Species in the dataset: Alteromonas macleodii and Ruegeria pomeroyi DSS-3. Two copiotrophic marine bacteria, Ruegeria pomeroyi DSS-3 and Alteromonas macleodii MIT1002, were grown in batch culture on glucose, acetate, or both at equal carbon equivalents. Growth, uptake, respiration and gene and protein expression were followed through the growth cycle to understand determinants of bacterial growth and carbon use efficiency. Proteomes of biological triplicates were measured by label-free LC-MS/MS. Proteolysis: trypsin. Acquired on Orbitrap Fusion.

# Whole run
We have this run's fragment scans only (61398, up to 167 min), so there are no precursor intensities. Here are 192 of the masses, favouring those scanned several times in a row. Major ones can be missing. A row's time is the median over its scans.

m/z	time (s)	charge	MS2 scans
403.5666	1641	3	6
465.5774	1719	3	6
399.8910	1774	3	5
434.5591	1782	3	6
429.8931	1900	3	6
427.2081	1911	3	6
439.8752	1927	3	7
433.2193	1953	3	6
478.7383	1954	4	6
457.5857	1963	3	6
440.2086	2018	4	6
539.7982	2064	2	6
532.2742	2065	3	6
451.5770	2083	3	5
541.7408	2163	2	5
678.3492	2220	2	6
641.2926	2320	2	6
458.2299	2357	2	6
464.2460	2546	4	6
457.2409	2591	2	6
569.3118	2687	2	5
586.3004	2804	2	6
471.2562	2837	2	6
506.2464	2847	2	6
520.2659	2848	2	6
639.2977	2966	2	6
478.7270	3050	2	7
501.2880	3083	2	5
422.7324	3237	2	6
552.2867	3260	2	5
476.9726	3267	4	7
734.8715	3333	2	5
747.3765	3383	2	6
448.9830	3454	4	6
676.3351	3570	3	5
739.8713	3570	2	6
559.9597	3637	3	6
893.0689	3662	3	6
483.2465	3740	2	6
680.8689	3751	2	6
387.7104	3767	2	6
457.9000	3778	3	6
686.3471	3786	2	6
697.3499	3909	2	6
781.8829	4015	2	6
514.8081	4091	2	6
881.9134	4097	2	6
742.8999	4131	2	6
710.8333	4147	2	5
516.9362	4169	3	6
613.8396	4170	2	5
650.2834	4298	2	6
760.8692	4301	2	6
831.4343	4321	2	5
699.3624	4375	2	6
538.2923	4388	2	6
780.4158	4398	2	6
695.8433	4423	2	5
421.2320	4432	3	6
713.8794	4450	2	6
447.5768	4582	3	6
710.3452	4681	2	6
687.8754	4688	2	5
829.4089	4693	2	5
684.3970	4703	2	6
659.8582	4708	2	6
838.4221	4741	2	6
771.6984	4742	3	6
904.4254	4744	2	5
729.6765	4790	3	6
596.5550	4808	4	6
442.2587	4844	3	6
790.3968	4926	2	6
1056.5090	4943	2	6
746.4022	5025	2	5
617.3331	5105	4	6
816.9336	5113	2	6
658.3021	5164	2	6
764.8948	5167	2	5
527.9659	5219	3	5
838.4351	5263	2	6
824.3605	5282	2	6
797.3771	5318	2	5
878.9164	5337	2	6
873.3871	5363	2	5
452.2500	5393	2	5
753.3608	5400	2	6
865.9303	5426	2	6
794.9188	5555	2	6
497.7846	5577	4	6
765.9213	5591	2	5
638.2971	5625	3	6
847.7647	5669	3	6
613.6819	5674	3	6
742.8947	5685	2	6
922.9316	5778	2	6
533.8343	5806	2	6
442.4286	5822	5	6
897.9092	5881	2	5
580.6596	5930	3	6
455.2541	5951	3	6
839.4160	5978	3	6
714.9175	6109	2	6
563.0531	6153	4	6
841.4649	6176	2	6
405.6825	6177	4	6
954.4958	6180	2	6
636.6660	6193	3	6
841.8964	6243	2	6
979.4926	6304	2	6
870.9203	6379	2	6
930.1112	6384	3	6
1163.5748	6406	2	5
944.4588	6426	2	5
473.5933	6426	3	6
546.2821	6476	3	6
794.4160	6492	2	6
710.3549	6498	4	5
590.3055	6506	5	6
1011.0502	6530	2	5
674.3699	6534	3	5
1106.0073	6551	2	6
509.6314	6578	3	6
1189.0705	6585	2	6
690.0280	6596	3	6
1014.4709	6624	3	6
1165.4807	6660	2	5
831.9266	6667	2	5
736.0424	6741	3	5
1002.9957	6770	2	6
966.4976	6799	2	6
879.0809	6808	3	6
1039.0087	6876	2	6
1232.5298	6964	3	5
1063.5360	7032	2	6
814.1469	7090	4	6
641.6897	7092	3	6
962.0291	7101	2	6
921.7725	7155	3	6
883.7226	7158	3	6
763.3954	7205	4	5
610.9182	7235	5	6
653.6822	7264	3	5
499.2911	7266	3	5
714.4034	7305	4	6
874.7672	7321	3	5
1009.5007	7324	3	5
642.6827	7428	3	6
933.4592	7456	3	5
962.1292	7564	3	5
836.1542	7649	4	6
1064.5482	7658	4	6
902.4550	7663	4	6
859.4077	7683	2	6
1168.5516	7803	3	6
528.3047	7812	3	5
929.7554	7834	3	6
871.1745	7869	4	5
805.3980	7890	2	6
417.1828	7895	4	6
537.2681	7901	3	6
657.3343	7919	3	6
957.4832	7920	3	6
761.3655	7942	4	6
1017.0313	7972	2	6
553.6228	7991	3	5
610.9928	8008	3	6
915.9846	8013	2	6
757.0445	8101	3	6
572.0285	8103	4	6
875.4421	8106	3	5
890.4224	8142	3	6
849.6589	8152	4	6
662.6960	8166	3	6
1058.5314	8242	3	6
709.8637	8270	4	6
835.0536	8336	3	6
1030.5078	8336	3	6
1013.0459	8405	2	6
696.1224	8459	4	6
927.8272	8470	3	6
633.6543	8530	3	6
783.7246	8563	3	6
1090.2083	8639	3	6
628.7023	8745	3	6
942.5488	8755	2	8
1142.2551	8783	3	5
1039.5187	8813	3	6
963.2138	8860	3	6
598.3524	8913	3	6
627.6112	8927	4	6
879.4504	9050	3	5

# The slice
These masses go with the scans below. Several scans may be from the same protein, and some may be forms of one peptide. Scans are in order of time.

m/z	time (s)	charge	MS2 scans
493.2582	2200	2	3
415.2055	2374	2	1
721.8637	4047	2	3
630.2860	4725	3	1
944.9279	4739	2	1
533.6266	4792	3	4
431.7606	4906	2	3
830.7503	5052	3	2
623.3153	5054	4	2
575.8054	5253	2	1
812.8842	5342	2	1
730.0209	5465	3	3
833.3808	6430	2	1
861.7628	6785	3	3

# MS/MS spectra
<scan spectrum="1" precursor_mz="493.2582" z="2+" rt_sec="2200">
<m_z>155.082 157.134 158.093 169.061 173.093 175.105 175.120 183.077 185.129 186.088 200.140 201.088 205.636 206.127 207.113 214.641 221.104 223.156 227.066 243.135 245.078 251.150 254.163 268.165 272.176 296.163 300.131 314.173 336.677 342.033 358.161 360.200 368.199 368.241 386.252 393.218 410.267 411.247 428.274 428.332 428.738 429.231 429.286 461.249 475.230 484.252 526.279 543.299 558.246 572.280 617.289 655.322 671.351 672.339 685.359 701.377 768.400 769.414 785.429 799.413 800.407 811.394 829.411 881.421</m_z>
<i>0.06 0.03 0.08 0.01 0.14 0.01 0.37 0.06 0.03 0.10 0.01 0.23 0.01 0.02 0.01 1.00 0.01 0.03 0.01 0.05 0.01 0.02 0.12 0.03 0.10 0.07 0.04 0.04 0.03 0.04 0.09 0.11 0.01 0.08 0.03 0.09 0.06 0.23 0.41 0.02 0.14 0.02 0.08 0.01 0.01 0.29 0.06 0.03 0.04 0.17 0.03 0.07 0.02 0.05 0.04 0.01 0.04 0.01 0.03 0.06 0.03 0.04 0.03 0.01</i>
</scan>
Annotated peaks: 428.274 y3, 175.120 y1, 484.252 precursor-H2O++, 411.247 y3-NH3, 201.088 b2, 428.738 y7++, 173.093 a2, 254.163 PR internal, 393.218 y6++, 358.161 LED internal, 158.093 y1-NH3, 655.322 y5-NH3, 296.163 b3-H2O, 183.077 b2-H2O, 526.279 y4-NH3, 243.135 LE internal, 672.339 y5, 558.246 b5, 768.400 y6-NH3, 314.173 b3, 811.394 b7, 157.134 AL-CO internal, 785.429 y6, 185.129 AL internal, 336.677 y5++, 543.299 y4, 245.078 ED internal, 227.066 ED-H2O internal
ID: EALEDPRR
Confidence in the match: confident, 99%
Protein: Dihydrolipoyllysine-residue succinyltransferase component of 2-oxoglutarate dehydrogenase complex (sucB, Q5LXC8)

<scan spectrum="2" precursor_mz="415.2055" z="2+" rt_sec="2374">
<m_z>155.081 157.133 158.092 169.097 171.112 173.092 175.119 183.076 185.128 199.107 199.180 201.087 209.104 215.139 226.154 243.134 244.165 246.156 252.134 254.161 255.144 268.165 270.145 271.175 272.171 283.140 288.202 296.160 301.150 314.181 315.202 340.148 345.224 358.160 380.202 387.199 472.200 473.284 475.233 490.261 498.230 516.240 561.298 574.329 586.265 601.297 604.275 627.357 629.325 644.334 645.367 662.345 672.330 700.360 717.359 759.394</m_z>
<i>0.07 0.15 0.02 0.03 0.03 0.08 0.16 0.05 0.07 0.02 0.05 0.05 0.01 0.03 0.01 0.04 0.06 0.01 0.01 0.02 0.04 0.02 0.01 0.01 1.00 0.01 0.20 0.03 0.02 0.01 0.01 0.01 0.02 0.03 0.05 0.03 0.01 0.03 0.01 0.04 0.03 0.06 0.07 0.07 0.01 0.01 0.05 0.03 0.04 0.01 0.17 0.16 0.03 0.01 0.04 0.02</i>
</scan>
Compared with scan 1, the neutral mass is about 156.11 Da lighter. Recurring here: scan 1's b2 and y1. Shifted by that mass: that scan's y3 to 272.171 (y2 here), y4 to 387.199 (y3 here), y5 to 516.240 (y4 here), y6 to 629.325 (y5 here).
Annotated peaks: 272.171 y2, 175.119 y1, 157.133 AL-CO internal, 173.092 a2, 185.128 AL internal, 516.240 y4, 201.087 b2, 183.076 b2-H2O, 629.325 y5, 243.134 LE internal, 255.144 y2-NH3, 358.160 LED internal, 215.139 LE-CO internal, 498.230 y4-H2O, 296.160 b3-H2O, 387.199 y3, 254.161 y2-H2O, 158.092 y1-NH3, 340.148 LED-H2O internal, 700.360 y6
ID: EALEDPR
Confidence in the match: confident, 99%
Protein: Dihydrolipoyllysine-residue succinyltransferase component of 2-oxoglutarate dehydrogenase complex (sucB, Q5LXC8)
Another precursor seems to contribute: APTASDLR (2+), giving 169.097 b2, 270.145 b3, 288.202 y2, 490.261 y4, 561.298 y5, 662.345 y6, 759.394 y7

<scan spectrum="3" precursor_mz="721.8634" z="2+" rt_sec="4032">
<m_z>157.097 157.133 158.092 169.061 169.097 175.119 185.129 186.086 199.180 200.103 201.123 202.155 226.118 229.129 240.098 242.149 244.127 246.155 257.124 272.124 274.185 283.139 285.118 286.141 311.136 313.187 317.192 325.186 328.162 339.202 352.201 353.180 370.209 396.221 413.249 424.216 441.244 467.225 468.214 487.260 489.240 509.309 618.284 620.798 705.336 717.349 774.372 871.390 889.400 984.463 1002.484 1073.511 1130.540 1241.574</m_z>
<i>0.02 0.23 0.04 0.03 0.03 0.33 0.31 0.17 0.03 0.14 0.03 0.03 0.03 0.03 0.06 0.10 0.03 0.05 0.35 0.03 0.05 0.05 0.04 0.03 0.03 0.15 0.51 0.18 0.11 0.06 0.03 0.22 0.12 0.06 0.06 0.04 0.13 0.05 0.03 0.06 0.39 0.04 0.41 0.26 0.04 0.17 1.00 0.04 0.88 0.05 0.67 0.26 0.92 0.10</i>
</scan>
Annotated peaks: 774.372 y8, 1130.540 y12, 889.400 y9, 1002.484 y10, 317.192 y3, 618.284 y6, 489.240 y5, 257.124 AQG internal, 175.119 y1, 185.129 b2, 1073.511 y11, 620.798 y13-H2O++, 157.133 a2, 353.180 b4-NH3, 717.349 y7, 186.086 QG internal, 313.187 b3, 200.103 AQ internal, 441.244 b5, 370.209 b4, 328.162 AQGA internal, 1241.574 y13-NH3, 242.149 GAL internal, 413.249 a5, 246.155 y2, 984.463 y10-H2O, 424.216 b5-NH3, 158.092 y1-NH3, 871.390 y9-H2O, 352.201 b4-H2O, 229.129 y2-NH3, 272.124 DGV internal, 286.141 LDG internal, 157.097 GV internal
ID: LAQGALDGVEGDAAR
Confidence in the match: confident, 99%
Protein: Diheme cytochrome c-type (cycG, Q5LRM5)

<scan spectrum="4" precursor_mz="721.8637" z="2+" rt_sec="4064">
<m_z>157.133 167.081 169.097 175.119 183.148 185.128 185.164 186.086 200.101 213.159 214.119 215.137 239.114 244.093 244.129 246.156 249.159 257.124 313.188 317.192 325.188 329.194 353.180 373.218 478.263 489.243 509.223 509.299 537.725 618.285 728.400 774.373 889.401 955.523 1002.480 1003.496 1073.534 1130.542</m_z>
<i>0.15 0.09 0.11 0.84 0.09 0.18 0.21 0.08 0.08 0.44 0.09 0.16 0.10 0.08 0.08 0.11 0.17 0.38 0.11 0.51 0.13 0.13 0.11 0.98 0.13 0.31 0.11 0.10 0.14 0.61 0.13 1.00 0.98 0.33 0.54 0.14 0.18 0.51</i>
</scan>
Same precursor as scan 3. Recurring here: scan 3's y3, y5, y6, y8, y9, y10, y11 and y12.
Annotated peaks: 774.373 y8, 889.401 y9, 175.119 y1, 618.285 y6, 1002.480 y10, 1130.542 y12, 317.192 y3, 257.124 AQG internal, 489.243 y5, 185.128 b2, 1073.534 y11, 157.133 a2, 246.156 y2, 353.180 b4-NH3, 313.188 b3, 244.093 GDA internal, 200.101 AQ internal, 186.086 QG internal
ID: LAQGALDGVEGDAAR
Confidence in the match: confident, 99%
Protein: Diheme cytochrome c-type (cycG, Q5LRM5)

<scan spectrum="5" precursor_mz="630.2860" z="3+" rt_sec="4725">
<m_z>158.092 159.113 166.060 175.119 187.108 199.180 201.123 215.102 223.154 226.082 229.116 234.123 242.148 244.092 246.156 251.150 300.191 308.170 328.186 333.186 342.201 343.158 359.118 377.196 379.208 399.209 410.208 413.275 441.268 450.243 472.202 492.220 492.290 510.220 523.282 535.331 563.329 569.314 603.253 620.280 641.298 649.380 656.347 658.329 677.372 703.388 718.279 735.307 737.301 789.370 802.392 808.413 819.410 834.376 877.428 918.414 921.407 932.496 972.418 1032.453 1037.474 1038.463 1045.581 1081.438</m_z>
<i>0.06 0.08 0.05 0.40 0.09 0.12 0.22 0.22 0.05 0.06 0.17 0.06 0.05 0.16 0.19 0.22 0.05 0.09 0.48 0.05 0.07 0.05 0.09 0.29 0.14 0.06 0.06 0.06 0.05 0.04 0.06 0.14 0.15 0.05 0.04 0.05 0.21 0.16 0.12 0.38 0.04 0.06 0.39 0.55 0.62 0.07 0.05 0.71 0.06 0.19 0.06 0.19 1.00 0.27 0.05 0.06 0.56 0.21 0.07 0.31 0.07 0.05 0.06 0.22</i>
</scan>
Annotated peaks: 735.307 y6, 677.372 b7, 921.407 y8, 175.119 y1, 620.280 y5, 377.196 y3, 834.376 y7, 1081.438 y9, 251.150 b2, 563.329 b6, 246.156 y2, 808.413 b8, 244.092 DQ internal, 492.290 b5, 379.208 b4, 492.220 y4, 603.253 y5-NH3, 187.108 SV internal, 359.118 DQD internal, 308.170 b3, 159.113 SV-CO internal, 158.092 y1-NH3, 649.380 a7, 223.154 a2, 535.331 a6, 242.148 GAL internal, 343.158 VDQ internal, 718.279 y6-NH3
ID: LHGALANMC(cam)SVDQDMAR
Confidence in the match: confident, 99%
Protein: 5-oxoprolinase subunit A (pxpA, Q5LMA4)
Another precursor seems to contribute: VDLIYSGLSHR (2+), giving 215.102 b2, 328.186 b3, 399.209 y3, 441.268 b4, 569.314 y5, 656.347 y6, 819.410 y7, 932.496 y8, 1045.581 y9

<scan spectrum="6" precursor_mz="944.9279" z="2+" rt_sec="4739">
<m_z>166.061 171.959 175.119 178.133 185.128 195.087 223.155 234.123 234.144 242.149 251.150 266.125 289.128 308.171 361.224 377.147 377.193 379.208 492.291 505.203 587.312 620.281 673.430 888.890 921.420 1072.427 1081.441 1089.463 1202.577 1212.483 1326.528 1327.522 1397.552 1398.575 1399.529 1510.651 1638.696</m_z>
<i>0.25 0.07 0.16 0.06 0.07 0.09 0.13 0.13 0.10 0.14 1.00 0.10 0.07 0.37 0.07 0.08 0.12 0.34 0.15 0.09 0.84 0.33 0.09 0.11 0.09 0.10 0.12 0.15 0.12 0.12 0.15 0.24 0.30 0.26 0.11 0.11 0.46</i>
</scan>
The same neutral mass as scan 5, in a different charge state and at about the same time. Shared peaks include that scan's b3, b4, b5, y1, y3, y5, y8 and y9.
Annotated peaks: 251.150 b2, 1638.696 y15, 308.171 b3, 379.208 b4, 620.281 y5, 1397.552 y12, 1327.522 y11 iso1, 175.119 y1, 1326.528 y11, 492.291 b5, 242.149 GAL internal, 223.155 a2, 1212.483 y10, 377.193 y3, 1081.441 y9, 1510.651 y13, 266.125 HGA internal, 921.420 y8, 195.087 HG internal, 185.128 AL internal
ID: LHGALANMC(cam)SVDQDMAR
Confidence in the match: confident, 99%
Protein: 5-oxoprolinase subunit A (pxpA, Q5LMA4)

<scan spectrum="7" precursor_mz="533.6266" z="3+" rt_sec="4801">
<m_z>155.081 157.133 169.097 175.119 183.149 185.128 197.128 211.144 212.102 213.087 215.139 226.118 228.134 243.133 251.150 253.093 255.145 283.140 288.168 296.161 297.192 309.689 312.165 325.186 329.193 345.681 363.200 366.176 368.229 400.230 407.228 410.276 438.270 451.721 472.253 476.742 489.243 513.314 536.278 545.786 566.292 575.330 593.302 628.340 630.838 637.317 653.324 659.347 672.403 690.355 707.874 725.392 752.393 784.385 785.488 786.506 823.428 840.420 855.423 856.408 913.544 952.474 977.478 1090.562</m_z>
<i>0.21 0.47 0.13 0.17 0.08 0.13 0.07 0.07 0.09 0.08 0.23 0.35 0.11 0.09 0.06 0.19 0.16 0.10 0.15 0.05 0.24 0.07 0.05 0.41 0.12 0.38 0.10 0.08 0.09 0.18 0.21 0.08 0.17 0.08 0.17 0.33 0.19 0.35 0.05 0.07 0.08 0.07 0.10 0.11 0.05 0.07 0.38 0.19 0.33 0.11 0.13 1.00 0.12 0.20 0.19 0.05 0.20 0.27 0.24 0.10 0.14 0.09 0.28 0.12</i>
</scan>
Annotated peaks: 725.392 y7, 157.133 a2, 325.186 PGAV internal, 226.118 PGA internal, 513.314 y5, 977.478 y9, 840.420 y8, 489.243 y9++, 659.347 y13++, 400.230 y4, 438.270 PGAVI internal, 175.119 y1, 472.253 y14+++, 255.145 y2-NH3, 707.874 y14++, 185.128 b2, 1090.562 y10, 329.193 y3, 628.340 y6, 228.134 GAV internal, 363.200 y7++, 366.176 IHD internal, 575.330 PGAVIH internal, 545.786 y10++, 312.165 y3-NH3, 630.838 y12++
ID: ALPGAVIHDPDLAGPR
Confidence in the match: confident, 99%
Protein: 5-oxoprolinase subunit A (pxpA, Q5LMA4)

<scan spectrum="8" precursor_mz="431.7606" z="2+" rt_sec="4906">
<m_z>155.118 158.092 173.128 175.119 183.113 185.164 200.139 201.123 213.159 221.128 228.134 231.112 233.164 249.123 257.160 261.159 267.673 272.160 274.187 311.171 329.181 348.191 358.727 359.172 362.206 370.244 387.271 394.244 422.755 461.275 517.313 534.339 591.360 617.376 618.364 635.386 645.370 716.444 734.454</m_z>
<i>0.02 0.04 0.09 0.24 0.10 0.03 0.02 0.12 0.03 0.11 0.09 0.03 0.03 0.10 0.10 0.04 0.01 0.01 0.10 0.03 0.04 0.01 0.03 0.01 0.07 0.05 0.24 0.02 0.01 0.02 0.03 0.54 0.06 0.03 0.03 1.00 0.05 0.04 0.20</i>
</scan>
Annotated peaks: 635.386 y5, 534.339 y4, 387.271 y3, 175.119 y1, 734.454 y6, 201.123 VT internal, 221.128 TF-CO internal, 249.123 TF internal, 183.113 VT-H2O internal, 257.160 y2-NH3, 274.187 y2, 173.128 VT-CO internal, 228.134 b3, 362.206 TFL internal, 370.244 y3-NH3, 329.181 b4, 261.159 FL internal, 716.444 y6-H2O, 158.092 y1-NH3, 311.171 b4-H2O, 617.376 y5-H2O, 233.164 FL-CO internal, 618.364 y5-NH3, 185.164 LV-CO internal, 213.159 LV internal, 517.313 y4-NH3, 358.727 y6-H2O++, 231.112 TF-H2O internal, 394.244 y7-H2O++, 461.275 VTFL internal, 200.139 a3, 267.673 y4++, 422.755 precursor-H2O++, 272.160 AVT internal, 348.191 VTF internal
ID: GAVTFLVR
Confidence in the match: confident, 99%
Protein: Dihydrolipoyllysine-residue succinyltransferase component of 2-oxoglutarate dehydrogenase complex (sucB, Q5LXC8)

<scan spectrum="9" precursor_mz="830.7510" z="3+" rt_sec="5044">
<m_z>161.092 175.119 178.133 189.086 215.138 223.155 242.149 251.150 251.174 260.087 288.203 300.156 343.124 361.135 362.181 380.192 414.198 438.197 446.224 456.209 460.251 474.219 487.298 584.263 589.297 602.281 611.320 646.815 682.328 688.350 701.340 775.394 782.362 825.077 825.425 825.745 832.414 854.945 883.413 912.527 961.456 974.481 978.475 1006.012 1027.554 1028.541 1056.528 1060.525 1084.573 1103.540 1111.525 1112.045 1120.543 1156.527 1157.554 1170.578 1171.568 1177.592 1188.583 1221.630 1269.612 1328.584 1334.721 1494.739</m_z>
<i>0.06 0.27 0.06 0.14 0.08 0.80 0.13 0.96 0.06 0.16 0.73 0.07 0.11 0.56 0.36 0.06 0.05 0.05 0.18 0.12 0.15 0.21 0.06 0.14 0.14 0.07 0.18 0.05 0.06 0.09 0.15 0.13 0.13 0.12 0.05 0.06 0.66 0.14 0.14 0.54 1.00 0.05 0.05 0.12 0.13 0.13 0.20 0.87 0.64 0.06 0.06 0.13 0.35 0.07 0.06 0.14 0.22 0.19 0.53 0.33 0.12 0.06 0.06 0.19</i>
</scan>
Annotated peaks: 251.150 b2, 223.155 a2, 1084.573 y11, 912.527 y9, 362.181 b3-H2O, 1120.543 y21++, 1221.630 y12, 175.119 y1, 1494.739 y14, 611.320 y12++, 883.413 b8, 854.945 y16++, 242.149 QI internal, 1112.045 y21-NH3++, 1027.554 y10, 782.362 b7, 1269.612 b11, 825.077 precursor-NH3+++, 215.138 TI internal, 1156.527 b10, 1334.721 y13, 380.192 b3, 487.298 y4
ID: HLETSVDTIC(cam)LHGDGPTAVQIAR
Confidence in the match: confident, 99%
Protein: 5-oxoprolinase subunit A (pxpA, Q5LMA4)
Another precursor seems to contribute: TSGDIQVEGSVEGDIR (2+), giving 189.086 b2, 288.203 y2, 361.135 b4, 460.251 y4, 474.219 b5, 589.297 y5, 602.281 b6, 775.394 y7, 832.414 y8, 961.456 y9, 1060.525 y10, 1188.583 y11

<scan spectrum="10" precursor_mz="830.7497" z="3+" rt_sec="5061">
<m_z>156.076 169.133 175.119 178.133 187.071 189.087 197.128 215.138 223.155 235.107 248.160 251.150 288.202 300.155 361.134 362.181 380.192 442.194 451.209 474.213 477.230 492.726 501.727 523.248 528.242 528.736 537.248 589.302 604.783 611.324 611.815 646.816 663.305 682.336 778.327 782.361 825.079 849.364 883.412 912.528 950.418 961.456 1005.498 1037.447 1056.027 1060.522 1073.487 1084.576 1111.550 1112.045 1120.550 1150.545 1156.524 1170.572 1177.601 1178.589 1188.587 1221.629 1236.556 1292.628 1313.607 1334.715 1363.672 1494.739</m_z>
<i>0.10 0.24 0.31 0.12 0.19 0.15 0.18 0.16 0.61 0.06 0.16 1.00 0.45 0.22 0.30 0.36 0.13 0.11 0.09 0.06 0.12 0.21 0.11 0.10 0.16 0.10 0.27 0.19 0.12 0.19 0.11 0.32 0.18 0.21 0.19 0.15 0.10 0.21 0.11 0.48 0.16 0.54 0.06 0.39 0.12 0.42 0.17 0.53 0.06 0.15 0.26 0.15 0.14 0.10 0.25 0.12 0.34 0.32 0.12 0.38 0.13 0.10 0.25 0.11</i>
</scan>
Same precursor as scan 9 and at about the same time. The peaks in common include scan 9's y1, y9, y11, y12, y12++, y13, y14 and y21++.
Annotated peaks: 251.150 b2, 223.155 a2, 1084.576 y11, 912.528 y9, 362.181 b3-H2O, 1221.629 y12, 175.119 y1, 1120.550 y21++, 611.324 y12++, 782.361 b7, 1112.045 y21-NH3++, 1156.524 b10, 380.192 b3, 1056.027 y20++, 1494.739 y14, 883.412 b8, 1334.715 y13, 825.079 precursor-NH3+++, 1005.498 y19++, 1111.550 y21-H2O++
ID: HLETSVDTIC(cam)LHGDGPTAVQIAR
Confidence in the match: confident, 99%
Protein: 5-oxoprolinase subunit A (pxpA, Q5LMA4)
Another precursor seems to contribute: TSGDIQVEGSVEGDIR (2+), giving 189.087 b2, 288.202 y2, 361.134 b4, 961.456 y9, 1060.522 y10, 1188.587 y11

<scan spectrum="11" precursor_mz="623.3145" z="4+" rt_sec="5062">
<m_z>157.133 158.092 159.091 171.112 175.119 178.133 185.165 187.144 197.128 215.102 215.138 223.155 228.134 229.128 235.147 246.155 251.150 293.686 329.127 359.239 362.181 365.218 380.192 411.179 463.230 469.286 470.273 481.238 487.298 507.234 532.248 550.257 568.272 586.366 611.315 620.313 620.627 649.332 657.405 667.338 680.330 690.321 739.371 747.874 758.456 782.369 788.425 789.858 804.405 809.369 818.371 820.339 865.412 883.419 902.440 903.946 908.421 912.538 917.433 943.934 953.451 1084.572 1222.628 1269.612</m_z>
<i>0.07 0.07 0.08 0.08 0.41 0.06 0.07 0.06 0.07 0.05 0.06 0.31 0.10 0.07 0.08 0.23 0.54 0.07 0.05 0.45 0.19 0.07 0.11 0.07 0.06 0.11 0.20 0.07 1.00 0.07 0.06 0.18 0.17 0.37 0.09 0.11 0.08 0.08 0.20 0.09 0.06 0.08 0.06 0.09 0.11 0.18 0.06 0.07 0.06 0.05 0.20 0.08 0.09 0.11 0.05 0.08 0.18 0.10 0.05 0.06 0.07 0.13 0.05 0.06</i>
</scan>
The same neutral mass as scan 10, in a different charge state and at about the same time. Shared peaks include scan 10's b2, b3, b7, b8, y1, y11 and y12++.
Annotated peaks: 487.298 y4, 251.150 b2, 359.239 y3, 175.119 y1, 586.366 y5, 223.155 a2, 246.155 y2, 470.273 y4-NH3, 818.371 b15++, 657.405 y6, 362.181 b3-H2O, 782.369 b7, 908.421 b17-H2O++, 550.257 b5-H2O, 568.272 b5, 1084.572 y11, 883.419 b8, 758.456 y7, 380.192 b3, 469.286 y4-H2O, 228.134 VQ internal, 667.338 b6, 611.315 y12++, 865.412 b8-H2O, 747.874 y14++, 649.332 b6-H2O, 171.112 AV internal, 903.946 y17-NH3++, 229.128 y2-NH3, 789.858 b14++, 293.686 y5++, 158.092 y1-NH3, 197.128 TI-H2O internal, 411.179 C(cam)LH internal, 481.238 b4, 463.230 b4-H2O, 943.934 b18-H2O++, 215.138 TI internal, 739.371 y14-NH3++, 187.144 TI-CO internal, 1269.612 b11, 809.369 b15-H2O++, 215.102 VD internal, 917.433 b17++
ID: HLETSVDTIC(cam)LHGDGPTAVQIAR
Confidence in the match: confident, 99%
Protein: 5-oxoprolinase subunit A (pxpA, Q5LMA4)

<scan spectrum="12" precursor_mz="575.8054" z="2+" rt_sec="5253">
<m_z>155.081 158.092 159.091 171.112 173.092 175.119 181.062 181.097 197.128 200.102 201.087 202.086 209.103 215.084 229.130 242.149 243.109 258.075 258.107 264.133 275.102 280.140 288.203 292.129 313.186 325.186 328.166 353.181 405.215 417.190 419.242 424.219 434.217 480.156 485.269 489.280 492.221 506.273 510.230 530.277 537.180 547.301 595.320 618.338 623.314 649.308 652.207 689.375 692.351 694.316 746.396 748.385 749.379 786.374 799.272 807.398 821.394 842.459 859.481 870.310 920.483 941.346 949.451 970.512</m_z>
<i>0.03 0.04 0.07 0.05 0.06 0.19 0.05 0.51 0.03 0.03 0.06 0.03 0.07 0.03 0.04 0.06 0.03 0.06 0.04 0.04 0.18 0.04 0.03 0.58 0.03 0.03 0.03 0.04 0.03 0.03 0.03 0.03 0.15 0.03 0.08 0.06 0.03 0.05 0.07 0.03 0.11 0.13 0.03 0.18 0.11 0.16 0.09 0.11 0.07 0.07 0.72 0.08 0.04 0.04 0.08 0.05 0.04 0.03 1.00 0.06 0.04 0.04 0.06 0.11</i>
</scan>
Annotated peaks: 859.481 y9, 746.396 y8, 292.129 b2, 175.119 y1, 618.338 y6, 275.102 b2-NH3, 434.217 y4, 547.301 y5, 689.375 y7, 970.512 y10-NH3, 242.149 QL internal, 171.112 LG internal, 229.130 y2-NH3, 264.133 a2, 158.092 y1-NH3, 417.190 y4-NH3, 405.215 b3, 313.186 LGAA internal, 200.102 GAA internal, 842.459 y9-NH3, 530.277 y5-NH3
ID: YQLGAALGMAR
Confidence in the match: confident, 99%
Protein: 5-oxoprolinase subunit A (pxpA, Q5LMA4)

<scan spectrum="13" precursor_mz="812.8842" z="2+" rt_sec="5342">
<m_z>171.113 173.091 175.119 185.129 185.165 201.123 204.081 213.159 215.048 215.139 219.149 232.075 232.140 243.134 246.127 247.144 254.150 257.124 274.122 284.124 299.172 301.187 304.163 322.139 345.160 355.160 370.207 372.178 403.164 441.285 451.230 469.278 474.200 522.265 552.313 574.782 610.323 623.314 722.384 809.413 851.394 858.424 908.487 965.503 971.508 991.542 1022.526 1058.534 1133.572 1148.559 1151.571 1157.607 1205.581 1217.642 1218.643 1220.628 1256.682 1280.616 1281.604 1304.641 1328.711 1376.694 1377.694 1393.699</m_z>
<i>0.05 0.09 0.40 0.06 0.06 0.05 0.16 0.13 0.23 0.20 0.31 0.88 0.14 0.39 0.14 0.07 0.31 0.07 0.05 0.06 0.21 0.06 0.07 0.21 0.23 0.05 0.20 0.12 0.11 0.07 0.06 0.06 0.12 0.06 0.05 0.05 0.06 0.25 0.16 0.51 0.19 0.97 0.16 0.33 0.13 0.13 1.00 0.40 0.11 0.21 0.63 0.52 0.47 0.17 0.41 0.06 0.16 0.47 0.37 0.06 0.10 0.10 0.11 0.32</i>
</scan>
Annotated peaks: 1022.526 y10, 232.075 b2, 1151.571 y11, 809.413 y7, 1280.616 y12, 175.119 y1, 243.134 LE internal, 965.503 y9, 1393.699 y13, 623.314 y5, 345.160 b3, 215.139 LE-CO internal, 908.487 y8, 722.384 y6, 204.081 a2, 246.127 C(cam)L-CO internal, 372.178 LEE internal, 474.200 b4, 403.164 C(cam)LE internal, 1133.572 y11-H2O, 173.091 TA internal, 304.163 y2, 522.265 y4, 451.230 y3, 274.122 C(cam)L internal, 201.123 VT internal
ID: AC(cam)LEEGGVSVTAFER
Confidence in the match: confident, 99%
Protein: 5-oxoprolinase subunit A (pxpA, Q5LMA4)
Another precursor seems to contribute: SAYVGPTVSIESEMR (2+), giving 322.139 b3, 851.394 y7, 1148.559 y10, 1205.581 y11

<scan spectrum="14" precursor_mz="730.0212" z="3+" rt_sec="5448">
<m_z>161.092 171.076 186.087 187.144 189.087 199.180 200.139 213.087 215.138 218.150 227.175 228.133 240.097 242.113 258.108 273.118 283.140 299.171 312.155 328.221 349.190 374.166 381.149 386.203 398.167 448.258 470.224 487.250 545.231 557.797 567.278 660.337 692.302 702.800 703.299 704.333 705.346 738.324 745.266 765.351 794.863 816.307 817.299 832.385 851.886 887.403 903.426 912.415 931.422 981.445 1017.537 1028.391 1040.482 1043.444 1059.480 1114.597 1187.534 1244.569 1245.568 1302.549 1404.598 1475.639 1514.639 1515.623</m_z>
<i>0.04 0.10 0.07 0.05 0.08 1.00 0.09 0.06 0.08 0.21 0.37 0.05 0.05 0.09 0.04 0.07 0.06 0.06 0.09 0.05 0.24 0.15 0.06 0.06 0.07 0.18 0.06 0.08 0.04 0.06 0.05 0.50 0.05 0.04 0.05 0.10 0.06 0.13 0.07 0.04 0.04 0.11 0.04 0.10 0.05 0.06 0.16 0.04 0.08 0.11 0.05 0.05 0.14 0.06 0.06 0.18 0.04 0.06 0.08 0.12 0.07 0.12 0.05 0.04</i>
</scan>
Annotated peaks: 199.180 a2, 660.337 y6, 227.175 b2, 349.190 y3, 218.150 y2, 448.258 y4, 903.426 y9, 374.166 TSAN internal, 1040.482 y10, 738.324 y14++, 1475.639 y14, 981.445 y19++, 171.076 TS-H2O internal, 832.385 y8, 200.139 y2-H2O, 312.155 PDV internal, 1245.568 y12 iso1, 215.138 IT internal, 189.087 TS internal, 1404.598 y13, 186.087 AN internal, 273.118 SAN internal, 1244.569 y12, 299.171 ANI internal, 381.149 HAGD internal, 887.403 y17++, 386.203 SANI internal, 213.087 DP internal, 851.886 y16++, 328.221 b3, 703.299 y13++ iso1, 187.144 IT-CO internal, 228.133 NI internal, 794.863 y15++, 161.092 TS-CO internal, 702.800 y13++
ID: IITSANIAC(cam)GFHAGDPDVMAK
Confidence in the match: confident, 99%
Protein: 5-oxoprolinase subunit A (pxpA, Q5LMA4)

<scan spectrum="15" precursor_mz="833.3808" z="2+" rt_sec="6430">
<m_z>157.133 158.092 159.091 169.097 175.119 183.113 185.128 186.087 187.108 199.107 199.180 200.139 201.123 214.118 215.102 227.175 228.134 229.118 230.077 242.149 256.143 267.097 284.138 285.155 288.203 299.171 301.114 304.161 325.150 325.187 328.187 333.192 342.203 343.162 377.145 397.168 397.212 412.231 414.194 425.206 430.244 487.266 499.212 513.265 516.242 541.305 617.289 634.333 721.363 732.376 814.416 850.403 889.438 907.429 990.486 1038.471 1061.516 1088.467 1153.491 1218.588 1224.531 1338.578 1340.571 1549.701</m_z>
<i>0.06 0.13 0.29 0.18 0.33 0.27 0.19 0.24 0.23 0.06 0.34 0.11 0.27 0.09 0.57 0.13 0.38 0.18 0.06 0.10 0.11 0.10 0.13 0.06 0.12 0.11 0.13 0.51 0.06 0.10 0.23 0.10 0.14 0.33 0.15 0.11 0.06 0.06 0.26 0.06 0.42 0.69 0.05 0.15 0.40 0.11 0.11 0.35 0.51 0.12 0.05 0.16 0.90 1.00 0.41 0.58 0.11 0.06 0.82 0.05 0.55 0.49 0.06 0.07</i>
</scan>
Annotated peaks: 907.429 y8, 1153.491 y10, 487.266 y4, 1038.471 y9, 215.102 b2, 1224.531 y11, 721.363 y6, 1338.578 y12, 430.244 y3, 228.134 LN internal, 634.333 y5, 343.162 DLN internal, 159.091 W immonium, 201.123 DL-CO internal, 414.194 DLNA internal, 186.087 NA internal, 187.108 a2, 328.187 b3, 229.118 DL internal, 850.403 y7, 513.265 b5, 284.138 PW internal, 158.092 NA-CO internal, 301.114 NAD internal, 256.143 PW-CO internal, 200.139 LN-CO internal, 299.171 LNA internal, 333.192 y2, 412.231 y3-H2O, 425.206 b4-NH3
ID: VDLNADMGESFGPWK
Confidence in the match: confident, 99%
Protein: 5-oxoprolinase subunit A (pxpA, Q5LMA4)

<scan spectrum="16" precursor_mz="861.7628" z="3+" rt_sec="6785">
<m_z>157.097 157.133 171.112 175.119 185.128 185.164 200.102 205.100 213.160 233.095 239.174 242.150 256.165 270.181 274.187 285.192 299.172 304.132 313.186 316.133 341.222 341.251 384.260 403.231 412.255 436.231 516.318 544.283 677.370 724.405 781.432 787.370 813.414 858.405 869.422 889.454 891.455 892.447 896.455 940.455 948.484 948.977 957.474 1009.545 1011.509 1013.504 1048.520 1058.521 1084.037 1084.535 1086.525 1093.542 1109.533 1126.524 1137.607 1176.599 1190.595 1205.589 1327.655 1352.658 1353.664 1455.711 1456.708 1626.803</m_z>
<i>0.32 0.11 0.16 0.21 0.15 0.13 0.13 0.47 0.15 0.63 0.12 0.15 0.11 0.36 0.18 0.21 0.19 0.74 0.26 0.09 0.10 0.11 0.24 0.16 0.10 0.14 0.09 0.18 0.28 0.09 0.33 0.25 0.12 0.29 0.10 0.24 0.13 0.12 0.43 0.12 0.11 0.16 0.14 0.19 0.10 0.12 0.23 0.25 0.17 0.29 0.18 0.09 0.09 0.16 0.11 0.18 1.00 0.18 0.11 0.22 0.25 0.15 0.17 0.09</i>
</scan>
Annotated peaks: 1190.595 y11, 304.132 b3, 233.095 b2, 205.100 a2, 270.181 VGI internal, 157.097 GV internal, 1084.535 y22++ iso1, 677.370 y6, 889.454 y8, 1048.520 y21++, 175.119 y1, 299.172 LQG internal, 1084.037 y22++, 1456.708 y14 iso1, 171.112 GI internal, 1455.711 y14, 185.128 AL internal, 242.150 LQ internal, 436.231 y4, 891.455 y18++, 813.414 y16++, 940.455 b10-H2O, 157.133 AL-CO internal, 1327.655 y12, 256.165 ALA internal, 948.484 y19++, 1093.542 y10
ID: TMALAAENGVGIGAHPGFPDLQGFGR
Confidence in the match: confident, 99%
Protein: 5-oxoprolinase subunit A (pxpA, Q5LMA4)

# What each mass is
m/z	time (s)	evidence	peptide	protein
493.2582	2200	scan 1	EALEDPRR	sucB
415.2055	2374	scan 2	EALEDPR	sucB
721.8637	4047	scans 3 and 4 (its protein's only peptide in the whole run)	LAQGALDGVEGDAAR	cycG (rests on one peptide)
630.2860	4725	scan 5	LHGALANMC(cam)SVDQDMAR	pxpA
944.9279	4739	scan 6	LHGALANMC(cam)SVDQDMAR	pxpA
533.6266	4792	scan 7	ALPGAVIHDPDLAGPR	pxpA
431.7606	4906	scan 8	GAVTFLVR	sucB
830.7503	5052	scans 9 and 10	HLETSVDTIC(cam)LHGDGPTAVQIAR	pxpA
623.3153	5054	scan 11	HLETSVDTIC(cam)LHGDGPTAVQIAR	pxpA
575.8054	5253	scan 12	YQLGAALGMAR	pxpA
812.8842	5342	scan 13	AC(cam)LEEGGVSVTAFER	pxpA
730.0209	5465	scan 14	IITSANIAC(cam)GFHAGDPDVMAK	pxpA
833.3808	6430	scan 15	VDLNADMGESFGPWK	pxpA
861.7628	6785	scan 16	TMALAAENGVGIGAHPGFPDLQGFGR	pxpA

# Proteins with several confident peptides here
- Scans 1, 2 and 8: 3 peptides of Dihydrolipoyllysine-residue succinyltransferase component of 2-oxoglutarate dehydrogenase complex (sucB, Q5LXC8). These scans cover residues 480-487 and 490-497 of its 502 residues.
- Scans 5, 6, 7, 9, 10, 11, 12, 13, 14, 15 and 16: 8 peptides of 5-oxoprolinase subunit A (pxpA, Q5LMA4). These scans cover residues 4-18, 28-74, 90-100, 111-127, 181-196, 213-235 and 239-253 of its 253 residues.